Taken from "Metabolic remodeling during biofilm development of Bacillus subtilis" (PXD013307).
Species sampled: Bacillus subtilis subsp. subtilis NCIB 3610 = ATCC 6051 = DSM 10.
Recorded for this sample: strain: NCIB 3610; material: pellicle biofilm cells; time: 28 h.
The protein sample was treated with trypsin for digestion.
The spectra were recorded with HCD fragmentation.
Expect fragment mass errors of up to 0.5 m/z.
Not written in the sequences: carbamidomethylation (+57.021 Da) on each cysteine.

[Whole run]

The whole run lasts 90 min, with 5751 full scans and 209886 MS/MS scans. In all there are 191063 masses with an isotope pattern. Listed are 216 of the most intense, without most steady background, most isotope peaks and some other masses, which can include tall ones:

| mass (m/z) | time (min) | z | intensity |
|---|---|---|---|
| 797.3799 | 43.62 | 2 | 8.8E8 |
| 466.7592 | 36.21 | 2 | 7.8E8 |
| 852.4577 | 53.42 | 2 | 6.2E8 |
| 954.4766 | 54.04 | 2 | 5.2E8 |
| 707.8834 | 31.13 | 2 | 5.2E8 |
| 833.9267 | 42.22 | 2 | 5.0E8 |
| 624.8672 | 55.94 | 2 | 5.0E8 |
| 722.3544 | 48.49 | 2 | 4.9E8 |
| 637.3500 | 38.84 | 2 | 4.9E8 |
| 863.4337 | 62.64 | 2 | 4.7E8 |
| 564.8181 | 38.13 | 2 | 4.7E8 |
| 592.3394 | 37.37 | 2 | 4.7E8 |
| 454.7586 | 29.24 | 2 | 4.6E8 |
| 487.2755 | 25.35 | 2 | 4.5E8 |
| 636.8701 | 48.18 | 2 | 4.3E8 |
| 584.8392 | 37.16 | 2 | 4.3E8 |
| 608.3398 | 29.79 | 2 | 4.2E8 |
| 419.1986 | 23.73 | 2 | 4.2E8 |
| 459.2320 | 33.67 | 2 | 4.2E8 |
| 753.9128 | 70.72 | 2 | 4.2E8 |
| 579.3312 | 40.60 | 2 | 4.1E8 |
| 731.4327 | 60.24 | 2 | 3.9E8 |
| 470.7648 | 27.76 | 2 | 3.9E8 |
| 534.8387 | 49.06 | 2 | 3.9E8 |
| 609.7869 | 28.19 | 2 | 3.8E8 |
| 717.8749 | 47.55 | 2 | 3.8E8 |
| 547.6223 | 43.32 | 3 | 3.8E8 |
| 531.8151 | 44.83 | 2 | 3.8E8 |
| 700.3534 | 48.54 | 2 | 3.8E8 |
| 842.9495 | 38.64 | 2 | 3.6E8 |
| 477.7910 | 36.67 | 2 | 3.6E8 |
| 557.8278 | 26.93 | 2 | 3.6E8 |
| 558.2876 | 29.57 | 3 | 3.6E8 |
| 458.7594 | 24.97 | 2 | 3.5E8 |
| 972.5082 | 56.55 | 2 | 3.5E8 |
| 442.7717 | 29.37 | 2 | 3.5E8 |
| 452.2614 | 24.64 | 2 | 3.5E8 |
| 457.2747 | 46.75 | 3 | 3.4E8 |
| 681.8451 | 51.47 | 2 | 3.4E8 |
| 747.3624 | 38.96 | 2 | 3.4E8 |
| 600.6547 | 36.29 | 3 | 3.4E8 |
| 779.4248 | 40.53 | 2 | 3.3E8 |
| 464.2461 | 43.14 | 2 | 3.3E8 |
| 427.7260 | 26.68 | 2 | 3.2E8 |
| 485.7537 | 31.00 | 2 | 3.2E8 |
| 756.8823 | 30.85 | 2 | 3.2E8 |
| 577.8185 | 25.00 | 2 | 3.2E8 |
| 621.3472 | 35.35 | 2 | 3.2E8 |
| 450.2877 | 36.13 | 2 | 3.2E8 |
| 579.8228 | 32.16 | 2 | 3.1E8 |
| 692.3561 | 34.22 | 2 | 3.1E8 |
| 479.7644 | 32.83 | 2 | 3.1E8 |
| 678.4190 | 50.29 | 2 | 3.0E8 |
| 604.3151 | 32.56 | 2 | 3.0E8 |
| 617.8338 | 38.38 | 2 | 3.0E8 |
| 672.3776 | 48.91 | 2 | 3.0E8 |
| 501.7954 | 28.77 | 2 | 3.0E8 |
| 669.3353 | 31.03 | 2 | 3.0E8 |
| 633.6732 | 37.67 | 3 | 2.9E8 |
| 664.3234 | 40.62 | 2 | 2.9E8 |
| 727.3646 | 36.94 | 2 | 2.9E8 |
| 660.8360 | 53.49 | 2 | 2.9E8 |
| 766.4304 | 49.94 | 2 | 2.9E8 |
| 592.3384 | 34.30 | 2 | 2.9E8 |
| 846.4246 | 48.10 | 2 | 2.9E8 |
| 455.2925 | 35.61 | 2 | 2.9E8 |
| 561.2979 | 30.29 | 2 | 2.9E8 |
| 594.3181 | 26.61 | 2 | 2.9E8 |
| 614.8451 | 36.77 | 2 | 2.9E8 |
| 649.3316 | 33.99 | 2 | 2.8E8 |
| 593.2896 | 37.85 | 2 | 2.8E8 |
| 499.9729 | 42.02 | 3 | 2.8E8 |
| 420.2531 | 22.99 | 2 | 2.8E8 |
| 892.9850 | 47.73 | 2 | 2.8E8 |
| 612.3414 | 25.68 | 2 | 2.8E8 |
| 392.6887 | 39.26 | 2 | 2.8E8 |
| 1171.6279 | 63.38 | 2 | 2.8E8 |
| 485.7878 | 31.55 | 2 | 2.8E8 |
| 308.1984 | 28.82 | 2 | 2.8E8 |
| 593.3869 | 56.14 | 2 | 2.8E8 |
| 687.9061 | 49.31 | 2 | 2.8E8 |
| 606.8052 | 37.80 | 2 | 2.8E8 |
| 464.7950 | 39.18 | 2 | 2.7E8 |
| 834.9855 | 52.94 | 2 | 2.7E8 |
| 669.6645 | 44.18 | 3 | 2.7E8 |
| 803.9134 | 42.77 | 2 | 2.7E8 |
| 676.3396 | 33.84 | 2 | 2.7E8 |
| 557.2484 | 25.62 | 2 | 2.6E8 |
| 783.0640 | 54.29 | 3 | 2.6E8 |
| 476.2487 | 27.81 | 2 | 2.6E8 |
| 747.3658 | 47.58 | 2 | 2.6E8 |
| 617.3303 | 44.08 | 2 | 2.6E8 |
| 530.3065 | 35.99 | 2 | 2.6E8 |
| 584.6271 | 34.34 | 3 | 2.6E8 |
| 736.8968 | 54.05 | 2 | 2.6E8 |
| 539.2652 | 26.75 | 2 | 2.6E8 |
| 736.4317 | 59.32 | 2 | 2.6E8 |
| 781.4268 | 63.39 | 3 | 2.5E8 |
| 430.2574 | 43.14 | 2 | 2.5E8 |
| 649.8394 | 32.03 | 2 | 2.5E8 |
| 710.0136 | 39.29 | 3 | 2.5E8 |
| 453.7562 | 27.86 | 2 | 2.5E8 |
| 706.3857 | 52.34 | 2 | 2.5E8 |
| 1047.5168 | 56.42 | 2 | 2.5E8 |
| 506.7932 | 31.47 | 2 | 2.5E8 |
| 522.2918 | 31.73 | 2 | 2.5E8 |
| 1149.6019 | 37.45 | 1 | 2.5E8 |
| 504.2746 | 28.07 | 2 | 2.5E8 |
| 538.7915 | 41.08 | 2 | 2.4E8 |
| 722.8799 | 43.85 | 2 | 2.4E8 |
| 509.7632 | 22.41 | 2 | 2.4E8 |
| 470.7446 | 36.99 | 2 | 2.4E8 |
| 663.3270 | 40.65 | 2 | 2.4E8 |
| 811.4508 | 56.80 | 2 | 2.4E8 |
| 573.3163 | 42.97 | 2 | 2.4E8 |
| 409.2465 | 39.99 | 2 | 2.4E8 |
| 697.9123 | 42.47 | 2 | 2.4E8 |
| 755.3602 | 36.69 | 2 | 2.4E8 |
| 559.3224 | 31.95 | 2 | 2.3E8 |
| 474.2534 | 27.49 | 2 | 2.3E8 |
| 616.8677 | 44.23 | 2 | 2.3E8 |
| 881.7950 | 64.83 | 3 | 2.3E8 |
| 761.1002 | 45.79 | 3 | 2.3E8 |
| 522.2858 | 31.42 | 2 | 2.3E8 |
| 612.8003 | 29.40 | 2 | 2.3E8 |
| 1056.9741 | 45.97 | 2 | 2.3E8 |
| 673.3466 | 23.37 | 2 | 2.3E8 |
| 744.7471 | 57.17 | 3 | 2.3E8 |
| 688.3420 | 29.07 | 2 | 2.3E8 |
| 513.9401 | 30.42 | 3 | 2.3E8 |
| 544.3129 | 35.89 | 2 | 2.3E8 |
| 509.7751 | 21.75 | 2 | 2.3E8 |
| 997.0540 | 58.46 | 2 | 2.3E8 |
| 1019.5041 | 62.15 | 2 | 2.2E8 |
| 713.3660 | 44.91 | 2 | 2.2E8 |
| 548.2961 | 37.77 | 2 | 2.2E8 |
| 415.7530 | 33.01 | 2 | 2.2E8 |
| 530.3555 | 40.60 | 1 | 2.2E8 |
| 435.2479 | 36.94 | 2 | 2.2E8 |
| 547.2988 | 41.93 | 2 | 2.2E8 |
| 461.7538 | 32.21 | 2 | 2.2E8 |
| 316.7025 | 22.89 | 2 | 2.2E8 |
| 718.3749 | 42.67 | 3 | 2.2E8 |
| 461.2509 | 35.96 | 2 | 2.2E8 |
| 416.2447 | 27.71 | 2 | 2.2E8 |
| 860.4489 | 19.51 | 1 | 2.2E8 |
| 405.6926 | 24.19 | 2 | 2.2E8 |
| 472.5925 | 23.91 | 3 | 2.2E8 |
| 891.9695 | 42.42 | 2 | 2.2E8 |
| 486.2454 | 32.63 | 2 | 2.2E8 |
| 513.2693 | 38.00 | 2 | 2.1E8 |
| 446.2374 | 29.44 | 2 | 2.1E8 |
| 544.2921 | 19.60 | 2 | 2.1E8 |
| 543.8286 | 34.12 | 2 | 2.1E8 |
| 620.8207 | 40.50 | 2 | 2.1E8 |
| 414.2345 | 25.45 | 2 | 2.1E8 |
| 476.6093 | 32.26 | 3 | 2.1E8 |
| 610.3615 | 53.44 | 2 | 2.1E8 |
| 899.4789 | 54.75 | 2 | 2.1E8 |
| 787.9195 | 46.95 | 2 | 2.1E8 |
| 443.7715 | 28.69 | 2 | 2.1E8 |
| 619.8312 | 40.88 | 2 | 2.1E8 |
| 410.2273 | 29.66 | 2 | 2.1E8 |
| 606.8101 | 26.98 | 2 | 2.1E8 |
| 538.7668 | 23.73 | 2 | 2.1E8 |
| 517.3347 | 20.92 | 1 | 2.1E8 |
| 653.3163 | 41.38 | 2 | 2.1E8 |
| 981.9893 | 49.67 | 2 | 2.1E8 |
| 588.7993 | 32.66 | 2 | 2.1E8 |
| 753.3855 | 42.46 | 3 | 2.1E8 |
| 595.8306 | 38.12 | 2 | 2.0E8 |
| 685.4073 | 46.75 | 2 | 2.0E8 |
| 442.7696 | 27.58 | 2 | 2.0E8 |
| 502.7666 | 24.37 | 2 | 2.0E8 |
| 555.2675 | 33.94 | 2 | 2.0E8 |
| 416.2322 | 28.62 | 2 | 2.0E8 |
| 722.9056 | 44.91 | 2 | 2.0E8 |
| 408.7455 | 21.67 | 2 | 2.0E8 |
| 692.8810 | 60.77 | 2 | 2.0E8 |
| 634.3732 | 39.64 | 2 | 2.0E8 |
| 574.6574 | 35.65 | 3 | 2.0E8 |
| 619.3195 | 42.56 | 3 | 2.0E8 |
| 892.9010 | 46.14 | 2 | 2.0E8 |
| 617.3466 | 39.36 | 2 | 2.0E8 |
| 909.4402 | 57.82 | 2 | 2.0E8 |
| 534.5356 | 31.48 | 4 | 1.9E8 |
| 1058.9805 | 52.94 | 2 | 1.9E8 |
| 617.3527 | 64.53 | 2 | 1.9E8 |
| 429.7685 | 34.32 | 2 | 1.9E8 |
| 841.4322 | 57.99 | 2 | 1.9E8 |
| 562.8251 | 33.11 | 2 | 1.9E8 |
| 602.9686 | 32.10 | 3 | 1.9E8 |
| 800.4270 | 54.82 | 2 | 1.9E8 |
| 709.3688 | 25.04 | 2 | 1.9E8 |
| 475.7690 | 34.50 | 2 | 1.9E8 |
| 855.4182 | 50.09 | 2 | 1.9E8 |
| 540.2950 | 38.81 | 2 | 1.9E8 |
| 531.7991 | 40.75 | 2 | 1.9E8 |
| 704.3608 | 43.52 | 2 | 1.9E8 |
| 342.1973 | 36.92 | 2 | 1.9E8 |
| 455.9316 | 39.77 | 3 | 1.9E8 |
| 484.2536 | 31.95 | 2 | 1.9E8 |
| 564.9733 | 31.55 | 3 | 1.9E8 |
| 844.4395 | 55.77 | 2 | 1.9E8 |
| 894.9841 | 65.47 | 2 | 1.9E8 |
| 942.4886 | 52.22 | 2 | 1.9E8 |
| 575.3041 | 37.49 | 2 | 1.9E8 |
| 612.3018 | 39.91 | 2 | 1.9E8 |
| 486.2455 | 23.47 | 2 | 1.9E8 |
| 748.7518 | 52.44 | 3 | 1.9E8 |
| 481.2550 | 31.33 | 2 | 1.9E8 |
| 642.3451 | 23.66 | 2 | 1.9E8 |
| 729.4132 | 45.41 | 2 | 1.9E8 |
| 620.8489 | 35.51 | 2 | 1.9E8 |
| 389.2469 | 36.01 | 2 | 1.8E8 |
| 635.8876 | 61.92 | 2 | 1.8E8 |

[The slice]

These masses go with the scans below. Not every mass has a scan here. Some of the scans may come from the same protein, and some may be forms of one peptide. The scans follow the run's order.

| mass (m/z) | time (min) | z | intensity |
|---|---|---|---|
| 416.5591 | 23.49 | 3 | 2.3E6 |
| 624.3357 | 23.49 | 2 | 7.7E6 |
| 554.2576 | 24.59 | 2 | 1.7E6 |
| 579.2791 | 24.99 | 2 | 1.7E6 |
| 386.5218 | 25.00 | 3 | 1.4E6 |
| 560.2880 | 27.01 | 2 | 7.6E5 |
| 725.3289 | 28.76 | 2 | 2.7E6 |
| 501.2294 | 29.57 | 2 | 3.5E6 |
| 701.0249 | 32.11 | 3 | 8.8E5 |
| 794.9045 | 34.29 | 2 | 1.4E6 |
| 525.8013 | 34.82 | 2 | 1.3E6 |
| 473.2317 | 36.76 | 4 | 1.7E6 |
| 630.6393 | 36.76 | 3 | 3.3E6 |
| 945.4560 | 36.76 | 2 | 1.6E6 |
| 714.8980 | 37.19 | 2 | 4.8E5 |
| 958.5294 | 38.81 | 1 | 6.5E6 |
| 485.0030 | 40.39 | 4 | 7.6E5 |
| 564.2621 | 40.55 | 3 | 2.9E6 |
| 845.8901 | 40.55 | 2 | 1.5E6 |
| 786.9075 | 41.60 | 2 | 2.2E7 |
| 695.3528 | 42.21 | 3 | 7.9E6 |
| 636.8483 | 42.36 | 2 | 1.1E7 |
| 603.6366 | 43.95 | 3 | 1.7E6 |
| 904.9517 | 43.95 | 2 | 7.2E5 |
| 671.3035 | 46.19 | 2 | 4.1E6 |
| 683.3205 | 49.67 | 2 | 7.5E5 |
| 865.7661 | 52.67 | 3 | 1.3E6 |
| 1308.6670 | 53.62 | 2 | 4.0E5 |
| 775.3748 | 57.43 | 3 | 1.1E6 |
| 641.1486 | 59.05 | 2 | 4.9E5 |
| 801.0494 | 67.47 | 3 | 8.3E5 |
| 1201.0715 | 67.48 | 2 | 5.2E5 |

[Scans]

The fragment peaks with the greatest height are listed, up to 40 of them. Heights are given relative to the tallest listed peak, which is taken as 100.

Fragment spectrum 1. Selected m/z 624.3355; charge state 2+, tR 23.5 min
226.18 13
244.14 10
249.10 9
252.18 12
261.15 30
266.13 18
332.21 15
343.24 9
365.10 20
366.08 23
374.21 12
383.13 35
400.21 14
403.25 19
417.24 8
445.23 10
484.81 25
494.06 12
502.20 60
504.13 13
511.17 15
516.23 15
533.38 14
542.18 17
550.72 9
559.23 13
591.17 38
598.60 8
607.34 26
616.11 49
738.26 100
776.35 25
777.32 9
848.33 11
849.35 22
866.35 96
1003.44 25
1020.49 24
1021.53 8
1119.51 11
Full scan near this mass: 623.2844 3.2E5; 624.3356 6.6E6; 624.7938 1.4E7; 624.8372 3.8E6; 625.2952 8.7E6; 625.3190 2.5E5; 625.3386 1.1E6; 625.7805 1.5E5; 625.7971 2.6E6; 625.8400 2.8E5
Best candidate: KVDEPYLAANK (0.99)
Assigned peaks: {"y(2) +NK": 261.15, "y(3) +A": 332.21, "y(4) +A": 403.25, "y(5) +L": 516.23, "y(7) +PY": 776.35, "y(9) +DE": 1020.49, "y(10) +V": 1119.51, "b(3) +KVD": 343.24, "y(2)-NH3": 244.14, "y(9)-NH3": 1003.44, "y(7) isotope": 777.32, "y(9) isotope": 1021.53}

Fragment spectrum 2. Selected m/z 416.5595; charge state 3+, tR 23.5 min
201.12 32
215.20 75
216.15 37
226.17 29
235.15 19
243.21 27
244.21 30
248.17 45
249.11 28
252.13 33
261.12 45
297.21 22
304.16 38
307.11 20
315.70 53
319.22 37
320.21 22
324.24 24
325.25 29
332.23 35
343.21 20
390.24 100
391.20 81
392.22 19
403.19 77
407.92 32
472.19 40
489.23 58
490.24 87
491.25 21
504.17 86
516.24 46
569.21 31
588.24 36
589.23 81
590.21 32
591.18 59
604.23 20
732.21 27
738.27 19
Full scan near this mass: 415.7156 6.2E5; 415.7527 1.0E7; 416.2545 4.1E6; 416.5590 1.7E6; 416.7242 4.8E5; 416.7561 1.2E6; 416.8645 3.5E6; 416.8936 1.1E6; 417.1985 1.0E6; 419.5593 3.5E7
The same neutral mass as scan 1, at another charge and at about the same time. Shared peaks include that scan's b(3), y(2), y(3), y(4) and y(5).
Best candidate: KVDEPYLAANK (0.99)
Assigned peaks: {"y(2) +NK": 261.12, "y(3) +A": 332.23, "y(4) +A": 403.19, "y(5) +L": 516.24, "b(3) +KVD": 343.21, "b(4) +E": 472.19, "b(5) +P": 569.21, "b(6) +Y": 732.21}

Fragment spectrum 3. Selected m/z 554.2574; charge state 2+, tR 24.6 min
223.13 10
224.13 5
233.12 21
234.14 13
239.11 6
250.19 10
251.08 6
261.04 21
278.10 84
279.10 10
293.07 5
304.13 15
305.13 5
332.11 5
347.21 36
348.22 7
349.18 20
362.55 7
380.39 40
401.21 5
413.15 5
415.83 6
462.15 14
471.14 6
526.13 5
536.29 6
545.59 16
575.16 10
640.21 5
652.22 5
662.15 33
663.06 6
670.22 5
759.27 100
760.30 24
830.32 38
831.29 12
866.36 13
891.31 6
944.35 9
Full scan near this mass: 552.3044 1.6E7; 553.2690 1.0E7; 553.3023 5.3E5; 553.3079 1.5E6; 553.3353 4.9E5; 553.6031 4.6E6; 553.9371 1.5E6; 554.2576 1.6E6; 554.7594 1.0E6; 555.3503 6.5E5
Best candidate: YNAPSIDGDR (0.99)
Assigned peaks: {"y(3) +GDR": 347.21, "y(4) +D": 462.15, "y(5) +I": 575.16, "y(6) +S": 662.15, "y(7) +P": 759.27, "y(7) 2+": 380.39, "y(8) +A": 830.32, "y(8) 2+": 415.83, "y(9) +N": 944.35, "b(2) +YN": 278.10, "b(3) +A": 349.18, "b(2)-NH3": 261.04, "b(3)-NH3": 332.11, "a(2)": 250.19, "y(6) isotope": 663.06, "y(7) isotope": 760.30, "y(8) isotope": 831.29}

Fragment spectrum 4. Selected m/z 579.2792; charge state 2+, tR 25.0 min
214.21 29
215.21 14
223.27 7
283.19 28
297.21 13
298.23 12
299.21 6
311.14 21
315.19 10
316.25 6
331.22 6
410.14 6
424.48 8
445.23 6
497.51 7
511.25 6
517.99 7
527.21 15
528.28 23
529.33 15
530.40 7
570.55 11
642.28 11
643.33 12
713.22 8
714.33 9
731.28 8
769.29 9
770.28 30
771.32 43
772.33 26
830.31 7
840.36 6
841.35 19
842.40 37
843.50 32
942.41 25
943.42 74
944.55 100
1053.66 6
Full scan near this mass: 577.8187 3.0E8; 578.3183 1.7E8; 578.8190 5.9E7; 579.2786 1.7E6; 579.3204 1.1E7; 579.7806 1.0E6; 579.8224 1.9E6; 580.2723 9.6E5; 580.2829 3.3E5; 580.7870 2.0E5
Best candidate: YFVMGDNRR (0.90)
Assigned peaks: {"y(2) +RR": 331.22, "y(3) +N": 445.23, "y(7) 2+": 424.48, "b(2) +YF": 311.14, "b(3) +V": 410.14, "b(6) +MGD": 713.22, "y(6)-NH3": 731.28, "y(7)-NH3": 830.31, "a(2)": 283.19, "precursor-H2O 2+": 570.55}

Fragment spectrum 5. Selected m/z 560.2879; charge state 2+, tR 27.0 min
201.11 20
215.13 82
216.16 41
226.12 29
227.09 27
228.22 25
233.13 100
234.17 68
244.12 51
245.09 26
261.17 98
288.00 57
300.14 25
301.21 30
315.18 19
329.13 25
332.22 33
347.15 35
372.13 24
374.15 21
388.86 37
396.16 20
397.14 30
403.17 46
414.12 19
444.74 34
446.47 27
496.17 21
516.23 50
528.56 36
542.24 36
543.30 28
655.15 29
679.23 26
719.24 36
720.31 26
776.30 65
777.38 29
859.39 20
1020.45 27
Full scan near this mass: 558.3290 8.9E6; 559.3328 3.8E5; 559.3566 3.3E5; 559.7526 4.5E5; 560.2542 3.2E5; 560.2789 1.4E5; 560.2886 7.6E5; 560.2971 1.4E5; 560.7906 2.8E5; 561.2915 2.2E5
Against scan 1, the neutral mass is about 128.10 Da lighter. Recurring here: that scan's y(2), y(3), y(4), y(5), y(7) and y(9). Shifted by that mass: scan 1's b(3) to 215.13 (b(2) here).
Best candidate: VDEPYLAANK (0.99)
Assigned peaks: {"y(2) +NK": 261.17, "y(3) +A": 332.22, "y(4) +A": 403.17, "y(5) +L": 516.23, "y(6) +Y": 679.23, "y(7) +P": 776.30, "y(7) 2+": 388.86, "y(9) +DE": 1020.45, "b(2) +VD": 215.13, "b(8)": 859.39, "y(3)-NH3": 315.18, "y(7) isotope": 777.38}

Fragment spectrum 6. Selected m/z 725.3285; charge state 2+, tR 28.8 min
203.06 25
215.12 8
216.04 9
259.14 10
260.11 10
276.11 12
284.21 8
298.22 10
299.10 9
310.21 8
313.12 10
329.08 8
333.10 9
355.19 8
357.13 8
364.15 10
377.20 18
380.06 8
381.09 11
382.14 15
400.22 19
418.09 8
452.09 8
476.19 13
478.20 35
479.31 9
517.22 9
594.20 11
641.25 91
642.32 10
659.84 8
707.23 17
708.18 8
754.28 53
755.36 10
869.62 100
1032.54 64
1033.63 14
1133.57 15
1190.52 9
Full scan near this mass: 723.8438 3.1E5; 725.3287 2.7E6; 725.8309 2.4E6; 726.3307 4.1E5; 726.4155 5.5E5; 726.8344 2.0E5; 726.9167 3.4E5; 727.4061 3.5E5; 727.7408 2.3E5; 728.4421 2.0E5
Best candidate: SDGGTYDIYTTTR (0.50); SDGGTYDLYTTTR (0.50)
The I/L forms fit the peaks equally well.
Assigned peaks for the first candidate: {"y(2) +TR": 276.11, "y(3) +T": 377.20, "y(4) +T": 478.20, "y(5) +Y": 641.25, "y(6) +I": 754.28, "y(7) +D": 869.62, "y(8) +Y": 1032.54, "y(8) 2+": 517.22, "y(9) +T": 1133.57, "y(10) +G": 1190.52, "b(2) +SD": 203.06, "b(3) +G": 260.11, "b(5) +GT": 418.09, "y(2)-NH3": 259.14, "b(5)-H2O": 400.22, "y(4) isotope": 479.31, "y(5) isotope": 642.32, "y(6) isotope": 755.36, "y(8) isotope": 1033.63}

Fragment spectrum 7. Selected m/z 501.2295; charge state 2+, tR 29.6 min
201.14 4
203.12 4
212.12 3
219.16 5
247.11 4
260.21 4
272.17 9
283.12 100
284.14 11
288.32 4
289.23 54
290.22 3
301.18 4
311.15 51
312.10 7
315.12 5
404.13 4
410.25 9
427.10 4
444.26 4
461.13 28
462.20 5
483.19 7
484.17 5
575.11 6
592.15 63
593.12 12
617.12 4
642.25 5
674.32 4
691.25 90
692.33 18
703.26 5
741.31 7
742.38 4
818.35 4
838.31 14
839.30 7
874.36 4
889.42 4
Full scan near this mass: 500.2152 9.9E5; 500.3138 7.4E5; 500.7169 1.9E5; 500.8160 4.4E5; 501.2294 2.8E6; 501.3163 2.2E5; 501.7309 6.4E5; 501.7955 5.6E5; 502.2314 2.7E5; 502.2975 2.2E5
Relative to scan 4, the neutral mass is about 156.10 Da lighter. The peaks in common include scan 4's b(2) and b(3). Shifted by that mass: that scan's y(3) to 289.23 (y(2) here).
Best candidate: YFVMGDNR (0.99)
Assigned peaks: {"y(2) +NR": 289.23, "y(3) +D": 404.13, "y(4) +G": 461.13, "y(5) +M": 592.15, "y(6) +V": 691.25, "y(7) +F": 838.31, "b(2) +YF": 311.15, "b(3) +V": 410.25, "y(2)-NH3": 272.17, "y(5)-NH3": 575.11, "y(6)-NH3": 674.32, "a(2)": 283.12, "y(4) isotope": 462.20, "y(5) isotope": 593.12, "y(6) isotope": 692.33, "y(7) isotope": 839.30}

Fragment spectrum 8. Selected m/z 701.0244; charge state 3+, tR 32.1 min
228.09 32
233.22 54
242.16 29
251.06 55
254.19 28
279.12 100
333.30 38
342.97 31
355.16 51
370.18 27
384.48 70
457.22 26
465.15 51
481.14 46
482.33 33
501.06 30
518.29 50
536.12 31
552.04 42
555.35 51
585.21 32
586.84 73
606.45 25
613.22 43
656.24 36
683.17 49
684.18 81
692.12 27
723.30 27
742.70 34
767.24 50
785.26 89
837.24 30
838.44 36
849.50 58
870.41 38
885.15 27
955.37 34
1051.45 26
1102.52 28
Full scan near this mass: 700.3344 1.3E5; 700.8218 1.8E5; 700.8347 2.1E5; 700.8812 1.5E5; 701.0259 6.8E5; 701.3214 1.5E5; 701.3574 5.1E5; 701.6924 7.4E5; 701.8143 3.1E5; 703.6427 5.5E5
Best candidate: RPTGSNATITFSNHVNAWK (0.99)
Assigned peaks: {"y(2) +WK": 333.30, "y(4) +NA": 518.29, "y(8)": 955.37, "y(9) +F": 1102.52, "y(9) 2+": 552.04, "b(2) +RP": 254.19, "b(3) +T": 355.16, "b(6) +GSN": 613.22, "b(7) +A": 684.18, "b(8) +T": 785.26, "b(14) 2+": 742.70, "b(16) 2+ +VN": 849.50, "b(17) 2+ +A": 885.15}

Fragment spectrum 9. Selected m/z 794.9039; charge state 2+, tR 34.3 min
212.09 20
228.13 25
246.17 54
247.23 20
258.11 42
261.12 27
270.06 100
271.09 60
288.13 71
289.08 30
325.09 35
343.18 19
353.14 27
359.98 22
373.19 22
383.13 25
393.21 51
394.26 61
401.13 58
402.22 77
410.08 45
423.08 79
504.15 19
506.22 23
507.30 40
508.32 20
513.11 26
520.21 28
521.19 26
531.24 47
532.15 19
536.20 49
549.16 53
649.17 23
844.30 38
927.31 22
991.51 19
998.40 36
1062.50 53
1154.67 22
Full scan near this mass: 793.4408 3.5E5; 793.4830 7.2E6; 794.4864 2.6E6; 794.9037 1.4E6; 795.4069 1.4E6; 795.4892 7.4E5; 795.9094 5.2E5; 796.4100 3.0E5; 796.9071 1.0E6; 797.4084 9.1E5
Best candidate: EAGLGVAM(+15.99)GNAQDIVK (0.90)
Assigned peaks: {"y(2) +VK": 246.17, "y(8)": 844.30, "y(8) 2+": 423.08, "y(9) +M(+15.99)": 991.51, "y(10) +A": 1062.50, "b(3) +EAG": 258.11, "y(2)-H2O": 228.13, "b(4)-H2O": 353.14, "b(5)-H2O": 410.08, "a(4)": 343.18}

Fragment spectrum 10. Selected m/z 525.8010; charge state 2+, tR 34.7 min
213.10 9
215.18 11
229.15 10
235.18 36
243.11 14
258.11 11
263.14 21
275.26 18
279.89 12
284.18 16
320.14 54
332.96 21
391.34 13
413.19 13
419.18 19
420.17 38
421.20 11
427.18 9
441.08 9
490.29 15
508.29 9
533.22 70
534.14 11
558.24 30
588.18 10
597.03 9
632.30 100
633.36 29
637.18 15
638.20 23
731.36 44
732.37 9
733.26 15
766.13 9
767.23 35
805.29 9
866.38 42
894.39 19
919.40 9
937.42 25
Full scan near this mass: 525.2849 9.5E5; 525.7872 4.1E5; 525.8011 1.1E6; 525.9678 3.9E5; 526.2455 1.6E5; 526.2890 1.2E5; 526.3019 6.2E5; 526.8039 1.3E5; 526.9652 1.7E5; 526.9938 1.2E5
Best candidate: GVYVVISTGR (0.99)
Assigned peaks: {"y(4)": 420.17, "y(5) +I": 533.22, "y(6) +V": 632.30, "y(7) +V": 731.36, "y(8) +Y": 894.39, "b(3) +GVY": 320.14, "b(4) +V": 419.18, "y(4) isotope": 421.20, "y(5) isotope": 534.14, "y(6) isotope": 633.36, "y(7) isotope": 732.37}

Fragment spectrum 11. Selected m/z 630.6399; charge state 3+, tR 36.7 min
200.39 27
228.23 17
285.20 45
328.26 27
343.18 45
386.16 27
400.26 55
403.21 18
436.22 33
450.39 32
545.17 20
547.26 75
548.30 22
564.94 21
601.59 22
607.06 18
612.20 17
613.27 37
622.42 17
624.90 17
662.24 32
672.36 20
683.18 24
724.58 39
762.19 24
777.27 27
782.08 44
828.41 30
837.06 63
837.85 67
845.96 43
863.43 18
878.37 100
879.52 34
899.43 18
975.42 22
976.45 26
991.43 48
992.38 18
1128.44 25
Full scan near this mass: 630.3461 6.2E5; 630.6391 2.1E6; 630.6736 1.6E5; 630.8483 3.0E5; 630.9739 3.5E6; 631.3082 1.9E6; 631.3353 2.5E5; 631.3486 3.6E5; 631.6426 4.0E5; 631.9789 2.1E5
Best candidate: AKQDGFDHLTDDFGPVK (0.99)
Assigned peaks: {"y(3) +PVK": 343.18, "y(4) +G": 400.26, "y(5) +F": 547.26, "y(6) +D": 662.24, "y(7) +D": 777.27, "y(8) +T": 878.37, "y(9) +L": 991.43, "y(10) +H": 1128.44, "y(10) 2+": 564.94, "y(11) 2+ +D": 622.42, "y(13) 2+ +GF": 724.58, "y(14) 2+ +D": 782.08, "y(15) 2+ +Q": 845.96, "y(16) 3+ +K": 607.06, "b(3) +AKQ": 328.26, "b(7)": 762.19, "b(8) +H": 899.43, "b(8) 2+": 450.39, "b(12) 2+": 672.36, "y(2)-H2O": 228.23, "b(16)-H2O 2+": 863.43, "precursor-H2O 3+": 624.90, "y(5) isotope": 548.30, "y(8) isotope": 879.52, "y(9) isotope": 992.38}

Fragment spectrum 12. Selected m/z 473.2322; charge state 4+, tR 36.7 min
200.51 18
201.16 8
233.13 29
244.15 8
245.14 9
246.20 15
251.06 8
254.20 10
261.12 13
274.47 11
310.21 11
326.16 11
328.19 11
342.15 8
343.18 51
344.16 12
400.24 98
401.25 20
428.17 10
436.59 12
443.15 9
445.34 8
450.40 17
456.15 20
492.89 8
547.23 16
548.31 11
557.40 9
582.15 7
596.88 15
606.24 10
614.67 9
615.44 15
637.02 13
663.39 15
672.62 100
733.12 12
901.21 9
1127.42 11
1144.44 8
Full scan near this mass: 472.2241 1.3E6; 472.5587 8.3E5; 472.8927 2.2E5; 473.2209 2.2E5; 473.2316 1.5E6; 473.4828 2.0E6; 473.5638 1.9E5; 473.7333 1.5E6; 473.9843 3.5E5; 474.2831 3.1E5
The same neutral mass as scan 11, in a different charge state and at about the same time. Shared peaks include scan 11's b(3), b(8) 2+, b(12) 2+, y(3), y(4) and y(5).
Best candidate: AKQDGFDHLTDDFGPVK (0.99)
Assigned peaks: {"y(2) +VK": 246.20, "y(3) +P": 343.18, "y(4) +G": 400.24, "y(5) +F": 547.23, "b(3) +AKQ": 328.19, "b(4) +D": 443.15, "b(5) 2+ +G": 251.06, "b(8) 2+ +FDH": 450.40, "b(10) 2+ +LT": 557.40, "b(11) 2+ +D": 614.67, "b(12) 2+ +D": 672.62, "b(16) 3+": 582.15, "y(3)-NH3": 326.16, "b(3)-H2O": 310.21, "b(12)-H2O 2+": 663.39, "y(4) isotope": 401.25}

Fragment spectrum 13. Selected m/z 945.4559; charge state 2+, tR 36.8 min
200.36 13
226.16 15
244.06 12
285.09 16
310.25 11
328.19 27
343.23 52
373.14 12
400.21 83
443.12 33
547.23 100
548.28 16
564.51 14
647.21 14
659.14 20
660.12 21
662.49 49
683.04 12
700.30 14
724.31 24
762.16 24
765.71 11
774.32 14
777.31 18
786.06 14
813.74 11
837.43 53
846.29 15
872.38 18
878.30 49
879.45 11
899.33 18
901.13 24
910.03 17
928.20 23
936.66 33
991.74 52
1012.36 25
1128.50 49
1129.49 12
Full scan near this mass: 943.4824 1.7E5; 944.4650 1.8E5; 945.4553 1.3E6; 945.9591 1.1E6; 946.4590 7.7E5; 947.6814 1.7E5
The same neutral mass as scan 11, in a different charge state and at about the same time. The peaks in common include that scan's y(4), y(5), y(6), y(7), y(8), y(9), y(10) and y(13) 2+.
Best candidate: AKQDGFDHLTDDFGPVK (0.99)
Assigned peaks: {"y(3) +PVK": 343.23, "y(4) +G": 400.21, "y(5) +F": 547.23, "y(6) +D": 662.49, "y(7) +D": 777.31, "y(8) +T": 878.30, "y(9) +L": 991.74, "y(10) +H": 1128.50, "y(13) 2+ +GFD": 724.31, "y(16) 2+ +KQD": 910.03, "b(3) +AKQ": 328.19, "b(4) +D": 443.12, "b(6) +GF": 647.21, "b(7) +D": 762.16, "b(8) +H": 899.33, "b(9) +L": 1012.36, "b(14) 2+": 774.32, "b(16) 2+ +PV": 872.38, "b(3)-H2O": 310.25, "precursor-H2O 2+": 936.66, "y(5) isotope": 548.28, "y(8) isotope": 879.45, "y(10) isotope": 1129.49}

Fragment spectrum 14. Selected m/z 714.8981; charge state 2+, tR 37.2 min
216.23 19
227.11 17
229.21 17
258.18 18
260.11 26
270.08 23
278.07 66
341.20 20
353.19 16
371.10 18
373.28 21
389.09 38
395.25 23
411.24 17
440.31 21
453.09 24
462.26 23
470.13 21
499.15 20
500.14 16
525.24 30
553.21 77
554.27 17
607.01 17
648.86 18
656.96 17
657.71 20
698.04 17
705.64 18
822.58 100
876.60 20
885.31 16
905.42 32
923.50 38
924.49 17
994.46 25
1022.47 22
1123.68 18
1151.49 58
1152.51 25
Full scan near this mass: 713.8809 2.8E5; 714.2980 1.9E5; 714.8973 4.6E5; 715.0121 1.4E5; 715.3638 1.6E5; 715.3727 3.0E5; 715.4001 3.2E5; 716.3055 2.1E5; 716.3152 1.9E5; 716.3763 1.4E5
Best candidate: RIIGLPGDTVEMK (0.99)
Assigned peaks: {"y(2) +MK": 278.07, "y(5) +TVE": 607.01, "b(2) +RI": 270.08, "b(4) +IG": 440.31, "b(5) +L": 553.21, "b(8) +PGD": 822.58, "b(9) +T": 923.50, "b(9) 2+": 462.26, "b(10) +V": 1022.47, "b(11) +E": 1151.49, "y(2)-H2O": 260.11, "y(3)-H2O": 389.09, "b(9)-H2O": 905.42, "a(5)": 525.24, "precursor-H2O 2+": 705.64, "b(5) isotope": 554.27, "b(9) isotope": 924.49, "b(11) isotope": 1152.51}

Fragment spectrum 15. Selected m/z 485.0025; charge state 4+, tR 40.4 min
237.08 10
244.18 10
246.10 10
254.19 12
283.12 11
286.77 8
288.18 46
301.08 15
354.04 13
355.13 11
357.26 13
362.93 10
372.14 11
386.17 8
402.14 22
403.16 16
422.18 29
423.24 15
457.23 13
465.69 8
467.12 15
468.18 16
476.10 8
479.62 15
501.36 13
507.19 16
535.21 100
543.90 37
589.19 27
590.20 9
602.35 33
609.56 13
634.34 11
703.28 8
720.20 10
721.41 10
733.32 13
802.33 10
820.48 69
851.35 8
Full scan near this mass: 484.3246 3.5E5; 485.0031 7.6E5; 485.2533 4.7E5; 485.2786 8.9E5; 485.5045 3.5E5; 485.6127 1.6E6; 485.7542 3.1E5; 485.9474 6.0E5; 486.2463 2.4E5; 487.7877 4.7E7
Best candidate: KLLHTDHIQMMWDLR (0.99)
Assigned peaks: {"y(2) +LR": 288.18, "y(4) +WD": 589.19, "y(5) +M": 720.20, "y(6) +M": 851.35, "b(8) 2+": 479.62, "b(9) 2+ +Q": 543.90, "b(10) 2+ +M": 609.56, "y(3)-NH3": 386.17, "y(5)-NH3": 703.28, "b(9)-H2O 2+ or b(9)-NH3 2+": 535.21, "y(4) isotope": 590.20}

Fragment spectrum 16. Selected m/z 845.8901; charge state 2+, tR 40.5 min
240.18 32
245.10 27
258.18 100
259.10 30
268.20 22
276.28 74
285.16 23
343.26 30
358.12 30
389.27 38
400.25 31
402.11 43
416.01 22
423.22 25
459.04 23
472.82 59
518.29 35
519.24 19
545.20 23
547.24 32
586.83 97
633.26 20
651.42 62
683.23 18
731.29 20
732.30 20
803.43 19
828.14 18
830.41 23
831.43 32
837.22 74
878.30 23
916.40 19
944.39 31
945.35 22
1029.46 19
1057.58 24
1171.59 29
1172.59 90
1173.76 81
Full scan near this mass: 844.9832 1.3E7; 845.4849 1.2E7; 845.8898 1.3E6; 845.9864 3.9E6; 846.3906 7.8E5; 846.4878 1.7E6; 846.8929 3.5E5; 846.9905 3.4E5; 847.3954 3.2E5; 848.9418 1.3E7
Compared with scan 13, the neutral mass is about 199.13 Da lighter. The peaks in common include scan 13's y(3), y(4), y(5) and y(8).
Best candidate: QDGFDHLTDDFGPVK (0.90)
Assigned peaks: {"y(3) +PVK": 343.26, "y(4) +G": 400.25, "y(5) +F": 547.24, "y(7) 2+ +DD": 389.27, "y(8) +T": 878.30, "b(9)": 1029.46, "b(5)-H2O": 545.20, "b(6)-NH3": 683.23, "precursor-H2O 2+": 837.22}

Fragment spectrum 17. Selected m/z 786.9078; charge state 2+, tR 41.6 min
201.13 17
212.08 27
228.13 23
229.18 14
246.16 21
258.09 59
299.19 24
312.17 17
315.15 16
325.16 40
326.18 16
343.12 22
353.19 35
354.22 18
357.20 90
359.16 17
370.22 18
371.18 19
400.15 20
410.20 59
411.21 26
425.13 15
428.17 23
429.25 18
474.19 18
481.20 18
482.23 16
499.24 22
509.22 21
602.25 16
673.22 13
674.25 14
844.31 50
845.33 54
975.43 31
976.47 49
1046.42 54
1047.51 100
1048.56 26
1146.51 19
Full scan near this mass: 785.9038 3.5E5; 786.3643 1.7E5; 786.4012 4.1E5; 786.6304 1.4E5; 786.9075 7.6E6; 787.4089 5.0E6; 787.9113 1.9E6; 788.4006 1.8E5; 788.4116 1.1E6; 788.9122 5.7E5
Relative to scan 9, this peptide measures about 15.99 Da lighter. The peaks in common include scan 9's b(3), y(2) and y(8). Shifted by that mass: that scan's y(9) to 975.43, y(10) to 1046.42.
Best candidate: EAGLGVAMGNAQDIVK (0.99)
Assigned peaks: {"y(2) +VK": 246.16, "y(3) +I": 359.16, "y(4) +D": 474.19, "y(5) +Q": 602.25, "y(6) +A": 673.22, "y(8) +GN": 844.31, "y(9) +M": 975.43, "y(10) +A": 1046.42, "b(2) +EA": 201.13, "b(3) +G": 258.09, "b(4) +L": 371.18, "b(5) +G": 428.17, "y(2)-H2O": 228.13, "b(4)-H2O": 353.19, "b(5)-H2O": 410.20, "b(6)-H2O": 509.22, "a(4)": 343.12, "a(5)": 400.15, "a(6)": 499.24}

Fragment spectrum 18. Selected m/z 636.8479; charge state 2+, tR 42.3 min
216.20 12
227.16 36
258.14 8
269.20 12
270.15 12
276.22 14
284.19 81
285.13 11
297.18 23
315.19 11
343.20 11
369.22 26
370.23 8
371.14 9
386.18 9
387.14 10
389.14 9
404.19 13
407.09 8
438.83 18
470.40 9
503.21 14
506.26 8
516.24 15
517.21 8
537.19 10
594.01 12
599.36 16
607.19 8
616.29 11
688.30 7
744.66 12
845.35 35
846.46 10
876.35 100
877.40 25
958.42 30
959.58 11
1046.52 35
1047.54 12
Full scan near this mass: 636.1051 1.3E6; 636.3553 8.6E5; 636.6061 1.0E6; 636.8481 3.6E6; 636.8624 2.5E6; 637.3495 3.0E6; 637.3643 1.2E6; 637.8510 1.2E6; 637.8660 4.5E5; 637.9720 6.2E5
Best candidate: IIGLPGDTVEMK (0.99)
Assigned peaks: {"y(3) +EMK": 407.09, "y(4) +V": 506.26, "y(5) +T": 607.19, "y(8) +PGD": 876.35, "y(8) 2+": 438.83, "y(10) +GL": 1046.52, "b(2) +II": 227.16, "b(3) +G": 284.19, "y(3)-H2O": 389.14, "a(4)": 369.22, "y(8) isotope": 877.40, "y(10) isotope": 1047.54}

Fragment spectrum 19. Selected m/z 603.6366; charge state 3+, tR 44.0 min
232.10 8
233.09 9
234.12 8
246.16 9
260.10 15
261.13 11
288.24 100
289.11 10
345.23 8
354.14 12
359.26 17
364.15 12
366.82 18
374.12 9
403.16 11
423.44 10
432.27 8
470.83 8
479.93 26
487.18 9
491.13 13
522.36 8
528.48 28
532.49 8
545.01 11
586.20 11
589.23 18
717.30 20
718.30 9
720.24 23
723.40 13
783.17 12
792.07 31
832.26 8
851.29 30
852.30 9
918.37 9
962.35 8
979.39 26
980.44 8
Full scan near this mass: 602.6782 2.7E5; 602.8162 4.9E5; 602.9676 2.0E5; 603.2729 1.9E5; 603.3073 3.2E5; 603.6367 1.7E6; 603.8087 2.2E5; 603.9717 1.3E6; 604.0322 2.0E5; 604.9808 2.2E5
Against scan 15, this peptide measures about 128.09 Da lighter. Recurring here: that scan's y(2), y(4), y(5) and y(6). Moved by the same mass, divided by the ion's charge: scan 15's b(9) 2+ to 479.93 (b(8) 2+ here).
Best candidate: LLHTDHIQMMWDLR (0.99)
Assigned peaks: {"y(2) +LR": 288.24, "y(3) +D": 403.16, "y(4) +W": 589.23, "y(5) +M": 720.24, "y(6) +M": 851.29, "y(7) +Q": 979.39, "y(11) 2+": 723.40, "y(12) 2+ +H": 792.07, "y(12) 3+": 528.48, "b(3) +LLH": 364.15, "b(4) 2+ +T": 233.09, "b(6) +DH": 717.30, "b(6) 2+": 359.26, "b(8) 2+ +IQ": 479.93, "y(7)-NH3": 962.35, "b(8)-H2O 2+": 470.83, "b(6) isotope": 718.30, "y(6) isotope": 852.30, "y(7) isotope": 980.44}

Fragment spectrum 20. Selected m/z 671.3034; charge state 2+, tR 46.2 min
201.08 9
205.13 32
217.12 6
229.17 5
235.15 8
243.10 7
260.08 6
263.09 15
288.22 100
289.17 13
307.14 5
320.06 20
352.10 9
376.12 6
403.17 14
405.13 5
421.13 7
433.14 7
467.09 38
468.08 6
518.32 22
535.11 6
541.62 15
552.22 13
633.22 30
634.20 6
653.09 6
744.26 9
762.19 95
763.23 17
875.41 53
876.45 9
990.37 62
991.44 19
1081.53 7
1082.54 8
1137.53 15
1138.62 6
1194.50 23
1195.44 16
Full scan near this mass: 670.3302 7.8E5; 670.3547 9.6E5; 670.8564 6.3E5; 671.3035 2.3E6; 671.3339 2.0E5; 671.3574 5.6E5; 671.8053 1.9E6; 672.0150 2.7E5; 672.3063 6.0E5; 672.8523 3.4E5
Best candidate: FGFDIEDDDIR (0.99)
Assigned peaks: {"y(2) +IR": 288.22, "y(3) +D": 403.17, "y(4) +D": 518.32, "y(5) +D": 633.22, "y(6) +E": 762.19, "y(7) +I": 875.41, "y(8) +D": 990.37, "y(9) +F": 1137.53, "y(10) +G": 1194.50, "b(2) +FG": 205.13, "b(3) +F": 352.10, "b(4) +D": 467.09, "y(6)-H2O": 744.26, "a(5)": 552.22, "b(4) isotope": 468.08, "y(5) isotope": 634.20, "y(6) isotope": 763.23, "y(7) isotope": 876.45, "y(8) isotope": 991.44, "y(9) isotope": 1138.62, "y(10) isotope": 1195.44}

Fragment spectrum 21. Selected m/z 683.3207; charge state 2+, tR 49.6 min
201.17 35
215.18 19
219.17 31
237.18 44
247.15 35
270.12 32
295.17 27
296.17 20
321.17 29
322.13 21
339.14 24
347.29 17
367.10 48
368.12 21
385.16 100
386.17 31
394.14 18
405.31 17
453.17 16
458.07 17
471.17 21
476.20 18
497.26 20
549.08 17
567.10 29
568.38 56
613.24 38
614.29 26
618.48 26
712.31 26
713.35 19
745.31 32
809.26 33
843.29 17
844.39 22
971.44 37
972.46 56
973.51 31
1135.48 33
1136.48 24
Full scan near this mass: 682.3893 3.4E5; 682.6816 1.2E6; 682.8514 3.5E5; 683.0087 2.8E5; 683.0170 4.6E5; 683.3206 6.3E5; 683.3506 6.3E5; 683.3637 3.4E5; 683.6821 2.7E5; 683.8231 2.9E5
Best candidate: FVFYPFNEM(+15.99)R (0.98)
Assigned peaks: {"y(5)": 712.31, "y(6) +P": 809.26, "y(6) 2+": 405.31, "y(7) +Y": 972.46, "b(2) +FV": 247.15, "b(3) +F": 394.14, "a(2)": 219.17, "y(7) isotope": 973.51}

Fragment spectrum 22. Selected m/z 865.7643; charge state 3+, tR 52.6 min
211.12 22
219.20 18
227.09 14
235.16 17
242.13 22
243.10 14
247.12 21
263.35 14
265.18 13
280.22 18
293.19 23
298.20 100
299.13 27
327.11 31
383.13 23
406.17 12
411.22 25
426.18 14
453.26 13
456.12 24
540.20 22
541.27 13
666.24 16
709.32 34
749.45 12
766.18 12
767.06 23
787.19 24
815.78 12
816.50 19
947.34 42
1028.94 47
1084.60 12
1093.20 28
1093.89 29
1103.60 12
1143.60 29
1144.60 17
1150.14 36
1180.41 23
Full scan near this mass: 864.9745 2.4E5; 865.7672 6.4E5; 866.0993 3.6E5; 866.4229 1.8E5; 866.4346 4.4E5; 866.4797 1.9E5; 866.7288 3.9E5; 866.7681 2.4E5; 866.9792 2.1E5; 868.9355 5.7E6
Best candidate: SPLIEYYVVDSWGTYRPTGTYK (0.90)
Assigned peaks: {"y(6)": 666.24, "y(10)": 1143.60, "y(12) 2+ +SW": 709.32, "y(14) 2+ +VD": 815.78, "y(16) 2+ +YV": 947.34, "y(17) 2+ +Y": 1028.94, "b(3) +SPL": 298.20, "b(5) +IE": 540.20, "y(2)-NH3": 293.19, "b(3)-H2O": 280.22, "y(3) or b(4)": 411.22, "y(18) 2+ or b(19) 2+": 1093.20, "y(10) isotope": 1144.60}

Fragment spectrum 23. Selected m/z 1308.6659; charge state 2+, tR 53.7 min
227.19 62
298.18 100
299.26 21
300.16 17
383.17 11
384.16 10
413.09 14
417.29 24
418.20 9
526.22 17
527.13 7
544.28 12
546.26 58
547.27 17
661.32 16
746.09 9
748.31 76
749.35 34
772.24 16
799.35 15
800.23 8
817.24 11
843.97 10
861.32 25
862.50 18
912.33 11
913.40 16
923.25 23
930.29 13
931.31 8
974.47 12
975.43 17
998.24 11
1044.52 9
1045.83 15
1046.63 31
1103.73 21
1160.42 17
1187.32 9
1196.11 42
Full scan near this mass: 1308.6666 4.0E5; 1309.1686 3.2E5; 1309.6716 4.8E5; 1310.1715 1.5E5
Best candidate: LIAIDMDGTLLNDEQLISDENRK (0.99)
Assigned peaks: {"y(3) +NRK": 417.29, "y(4) +E": 546.26, "y(5) +D": 661.32, "y(6) +S": 748.31, "y(7) +I": 861.32, "y(8) +L": 974.47, "y(14) 2+": 843.97, "y(16) 2+ +GT": 923.25, "y(19) 2+ +DMD": 1103.73, "b(2) +LI": 227.19, "b(3) +A": 298.18, "b(5) +ID": 526.22, "b(7) +MD": 772.24, "b(9) +GT": 930.29, "b(9)-H2O": 912.33, "a(4)": 383.17, "y(3) isotope": 418.20, "b(5) isotope": 527.13, "y(4) isotope": 547.27, "y(6) isotope": 749.35, "b(9) isotope": 931.31}

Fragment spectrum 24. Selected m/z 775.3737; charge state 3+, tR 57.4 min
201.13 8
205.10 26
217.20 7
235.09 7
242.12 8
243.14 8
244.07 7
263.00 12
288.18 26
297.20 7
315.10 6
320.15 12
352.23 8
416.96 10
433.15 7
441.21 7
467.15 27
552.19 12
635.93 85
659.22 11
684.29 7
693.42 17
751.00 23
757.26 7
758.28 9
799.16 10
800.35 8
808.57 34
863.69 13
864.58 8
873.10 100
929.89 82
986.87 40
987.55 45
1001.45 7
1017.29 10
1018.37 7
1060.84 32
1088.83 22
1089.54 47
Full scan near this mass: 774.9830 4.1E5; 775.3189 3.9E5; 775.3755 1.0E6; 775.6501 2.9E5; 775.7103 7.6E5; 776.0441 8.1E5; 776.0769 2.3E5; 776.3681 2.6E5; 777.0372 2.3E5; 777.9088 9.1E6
Against scan 20, the neutral mass is about 982.51 Da heavier. Recurring here: scan 20's b(2), b(3), b(4) and y(2).
Best candidate: FGFDIEDDDIRNEVLEELR (0.99)
Assigned peaks: {"y(2) +LR": 288.18, "y(3) +E": 416.96, "y(5) +LE": 659.22, "y(6) +V": 758.28, "y(8) +NE": 1001.45, "y(10) 2+ +IR": 635.93, "y(11) 2+ +D": 693.42, "y(12) 2+ +D": 751.00, "y(13) 2+ +D": 808.57, "y(14) 2+ +E": 873.10, "y(15) 2+ +I": 929.89, "y(16) 2+ +D": 986.87, "y(17) 2+ +F": 1060.84, "y(18) 2+ +G": 1088.83, "b(2) +FG": 205.10, "b(3) +F": 352.23, "b(4) +D": 467.15, "y(11)-H2O 2+": 684.29, "a(5)": 552.19}

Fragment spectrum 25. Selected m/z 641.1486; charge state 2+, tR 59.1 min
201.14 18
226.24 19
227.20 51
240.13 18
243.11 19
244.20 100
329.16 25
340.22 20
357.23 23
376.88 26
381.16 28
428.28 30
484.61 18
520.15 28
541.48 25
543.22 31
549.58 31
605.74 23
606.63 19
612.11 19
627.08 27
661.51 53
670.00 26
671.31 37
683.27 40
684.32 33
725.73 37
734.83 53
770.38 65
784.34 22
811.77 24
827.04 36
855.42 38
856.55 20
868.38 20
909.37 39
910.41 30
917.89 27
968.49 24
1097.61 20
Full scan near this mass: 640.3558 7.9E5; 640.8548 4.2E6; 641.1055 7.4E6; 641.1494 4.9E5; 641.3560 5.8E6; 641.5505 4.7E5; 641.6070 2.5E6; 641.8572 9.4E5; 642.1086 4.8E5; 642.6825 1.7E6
Best candidate: no peptide assigned

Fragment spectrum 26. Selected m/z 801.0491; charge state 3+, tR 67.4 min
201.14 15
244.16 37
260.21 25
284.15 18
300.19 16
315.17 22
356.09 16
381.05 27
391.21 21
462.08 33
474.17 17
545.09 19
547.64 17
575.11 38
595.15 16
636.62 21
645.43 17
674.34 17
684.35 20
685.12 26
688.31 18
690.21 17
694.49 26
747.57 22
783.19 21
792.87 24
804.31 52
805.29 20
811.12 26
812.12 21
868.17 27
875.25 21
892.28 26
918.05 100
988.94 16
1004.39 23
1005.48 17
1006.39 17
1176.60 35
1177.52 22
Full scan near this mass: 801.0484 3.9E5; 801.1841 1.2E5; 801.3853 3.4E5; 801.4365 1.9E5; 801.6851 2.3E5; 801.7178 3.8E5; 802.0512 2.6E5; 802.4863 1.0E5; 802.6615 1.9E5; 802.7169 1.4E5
Best candidate: LGFTMENVMAMGDSLNDIAMIK (0.90)
Assigned peaks: {"y(2) +IK": 260.21, "y(3) +M": 391.21, "y(4) +A": 462.08, "y(5) +I": 575.11, "y(6) +D": 690.21, "y(7) +N": 804.31, "y(9) +SL": 1004.39, "y(11) +GD": 1176.60, "b(8)": 892.28, "y(12)-H2O 2+": 645.43, "b(3)-H2O": 300.19, "b(8)-NH3": 875.25, "y(7) isotope": 805.29, "y(9) isotope": 1005.48, "y(11) isotope": 1177.52}

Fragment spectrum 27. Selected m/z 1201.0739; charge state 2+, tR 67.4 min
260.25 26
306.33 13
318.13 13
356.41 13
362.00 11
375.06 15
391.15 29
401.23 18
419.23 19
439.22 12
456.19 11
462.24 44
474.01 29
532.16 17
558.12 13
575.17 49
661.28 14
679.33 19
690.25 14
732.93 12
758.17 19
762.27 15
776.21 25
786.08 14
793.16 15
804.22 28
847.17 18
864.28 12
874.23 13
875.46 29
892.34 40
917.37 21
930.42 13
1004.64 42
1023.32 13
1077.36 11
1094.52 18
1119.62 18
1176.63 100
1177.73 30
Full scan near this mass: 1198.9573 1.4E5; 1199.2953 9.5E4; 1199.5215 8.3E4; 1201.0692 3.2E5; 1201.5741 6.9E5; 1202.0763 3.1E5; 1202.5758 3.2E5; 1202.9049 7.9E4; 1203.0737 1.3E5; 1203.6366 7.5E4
The same neutral mass as scan 26, at another charge and at about the same time. Shared peaks include that scan's y(2), y(3), y(4), y(5), y(6), y(7), y(9) and y(11).
Best candidate: LGFTMENVMAMGDSLNDIAMIK (0.99)
Assigned peaks: {"y(2) +IK": 260.25, "y(3) +M": 391.15, "y(4) +A": 462.24, "y(5) +I": 575.17, "y(6) +D": 690.25, "y(7) +N": 804.22, "y(8) +L": 917.37, "y(9) +S": 1004.64, "y(10) +D": 1119.62, "y(11) +G": 1176.63, "b(3) +LGF": 318.13, "b(4) +T": 419.23, "b(6) +ME": 679.33, "b(7) +N": 793.16, "b(8) +V": 892.34, "b(9) +M": 1023.32, "b(10) +A": 1094.52, "b(4)-H2O": 401.23, "b(5)-H2O": 532.16, "b(6)-H2O": 661.28, "b(7)-NH3": 776.21, "b(8)-H2O": 874.23, "b(8)-NH3": 875.46, "b(10)-NH3": 1077.36, "a(8)": 864.28, "y(11) isotope": 1177.73}

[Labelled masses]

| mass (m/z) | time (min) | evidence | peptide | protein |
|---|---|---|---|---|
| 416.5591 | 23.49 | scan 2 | KVDEPYLAANK | sipS |
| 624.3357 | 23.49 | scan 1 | KVDEPYLAANK | sipS |
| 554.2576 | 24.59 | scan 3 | YNAPSIDGDR | xynA |
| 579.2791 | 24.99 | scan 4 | YFVMGDNRR | sipS |
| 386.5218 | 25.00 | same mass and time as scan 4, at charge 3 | YFVMGDNRR | sipS |
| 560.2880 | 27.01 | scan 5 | VDEPYLAANK | sipS |
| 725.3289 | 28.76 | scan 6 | SDGGTYDIYTTTR (I or L uncertain) | xynA |
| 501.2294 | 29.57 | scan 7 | YFVMGDNR | sipS (or a close relative) |
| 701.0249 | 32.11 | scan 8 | RPTGSNATITFSNHVNAWK | xynA |
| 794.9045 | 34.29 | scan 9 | EAGLGVAM(+15.99)GNAQDIVK | ycsE |
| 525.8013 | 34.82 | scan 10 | GVYVVISTGR | ycsE |
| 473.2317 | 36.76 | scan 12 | AKQDGFDHLTDDFGPVK | sipS |
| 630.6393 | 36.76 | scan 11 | AKQDGFDHLTDDFGPVK | sipS |
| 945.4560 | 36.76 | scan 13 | AKQDGFDHLTDDFGPVK | sipS |
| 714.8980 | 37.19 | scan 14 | RIIGLPGDTVEMK | sipS |
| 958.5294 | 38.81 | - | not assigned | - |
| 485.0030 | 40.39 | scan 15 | KLLHTDHIQMMWDLR | ycsE |
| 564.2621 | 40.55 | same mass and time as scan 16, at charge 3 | QDGFDHLTDDFGPVK | sipS |
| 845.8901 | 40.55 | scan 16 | QDGFDHLTDDFGPVK | sipS |
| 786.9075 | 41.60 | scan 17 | EAGLGVAMGNAQDIVK | ycsE |
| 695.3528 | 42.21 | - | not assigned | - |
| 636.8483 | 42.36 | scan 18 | IIGLPGDTVEMK | sipS |
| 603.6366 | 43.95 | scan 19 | LLHTDHIQMMWDLR | ycsE |
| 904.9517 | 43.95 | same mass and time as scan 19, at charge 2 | LLHTDHIQMMWDLR | ycsE |
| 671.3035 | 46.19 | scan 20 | FGFDIEDDDIR | ycsE |
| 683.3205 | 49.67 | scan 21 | FVFYPFNEM(+15.99)R | sipS |
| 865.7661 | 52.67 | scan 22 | SPLIEYYVVDSWGTYRPTGTYK | xynA |
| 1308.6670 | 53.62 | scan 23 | LIAIDMDGTLLNDEQLISDENRK | ycsE |
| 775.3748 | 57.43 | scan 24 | FGFDIEDDDIRNEVLEELR | ycsE |
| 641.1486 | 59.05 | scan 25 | not assigned | - |
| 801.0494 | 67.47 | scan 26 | LGFTMENVMAMGDSLNDIAMIK | ycsE |
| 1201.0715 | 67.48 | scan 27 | LGFTMENVMAMGDSLNDIAMIK | ycsE |

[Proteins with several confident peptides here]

- Scans 1, 2, 4, 5, 7, 11, 12, 13, 14, 16, 18 and 21: 9 peptides of Signal peptidase I S (sipS, P28628). These scans cover residues 84-96, 106-116, 119-135, 141-149 and 172-181 of its 184 residues. 1 of the peptides could also come from a close relative.
- Scans 3, 6, 8 and 22: 4 peptides of Endo-1,4-beta-xylanase A (xynA, P18429). These scans cover residues 102-123, 128-150 and 164-182 of its 213 residues.
- Scans 9, 10, 15, 17, 19, 20, 23, 24, 26 and 27: 8 peptides of 5-amino-6-(5-phospho-D-ribitylamino)uracil phosphatase YcsE (ycsE, P42962). These scans cover residues 12-34, 43-52, 89-103, 135-153 and 188-225 of its 249 residues.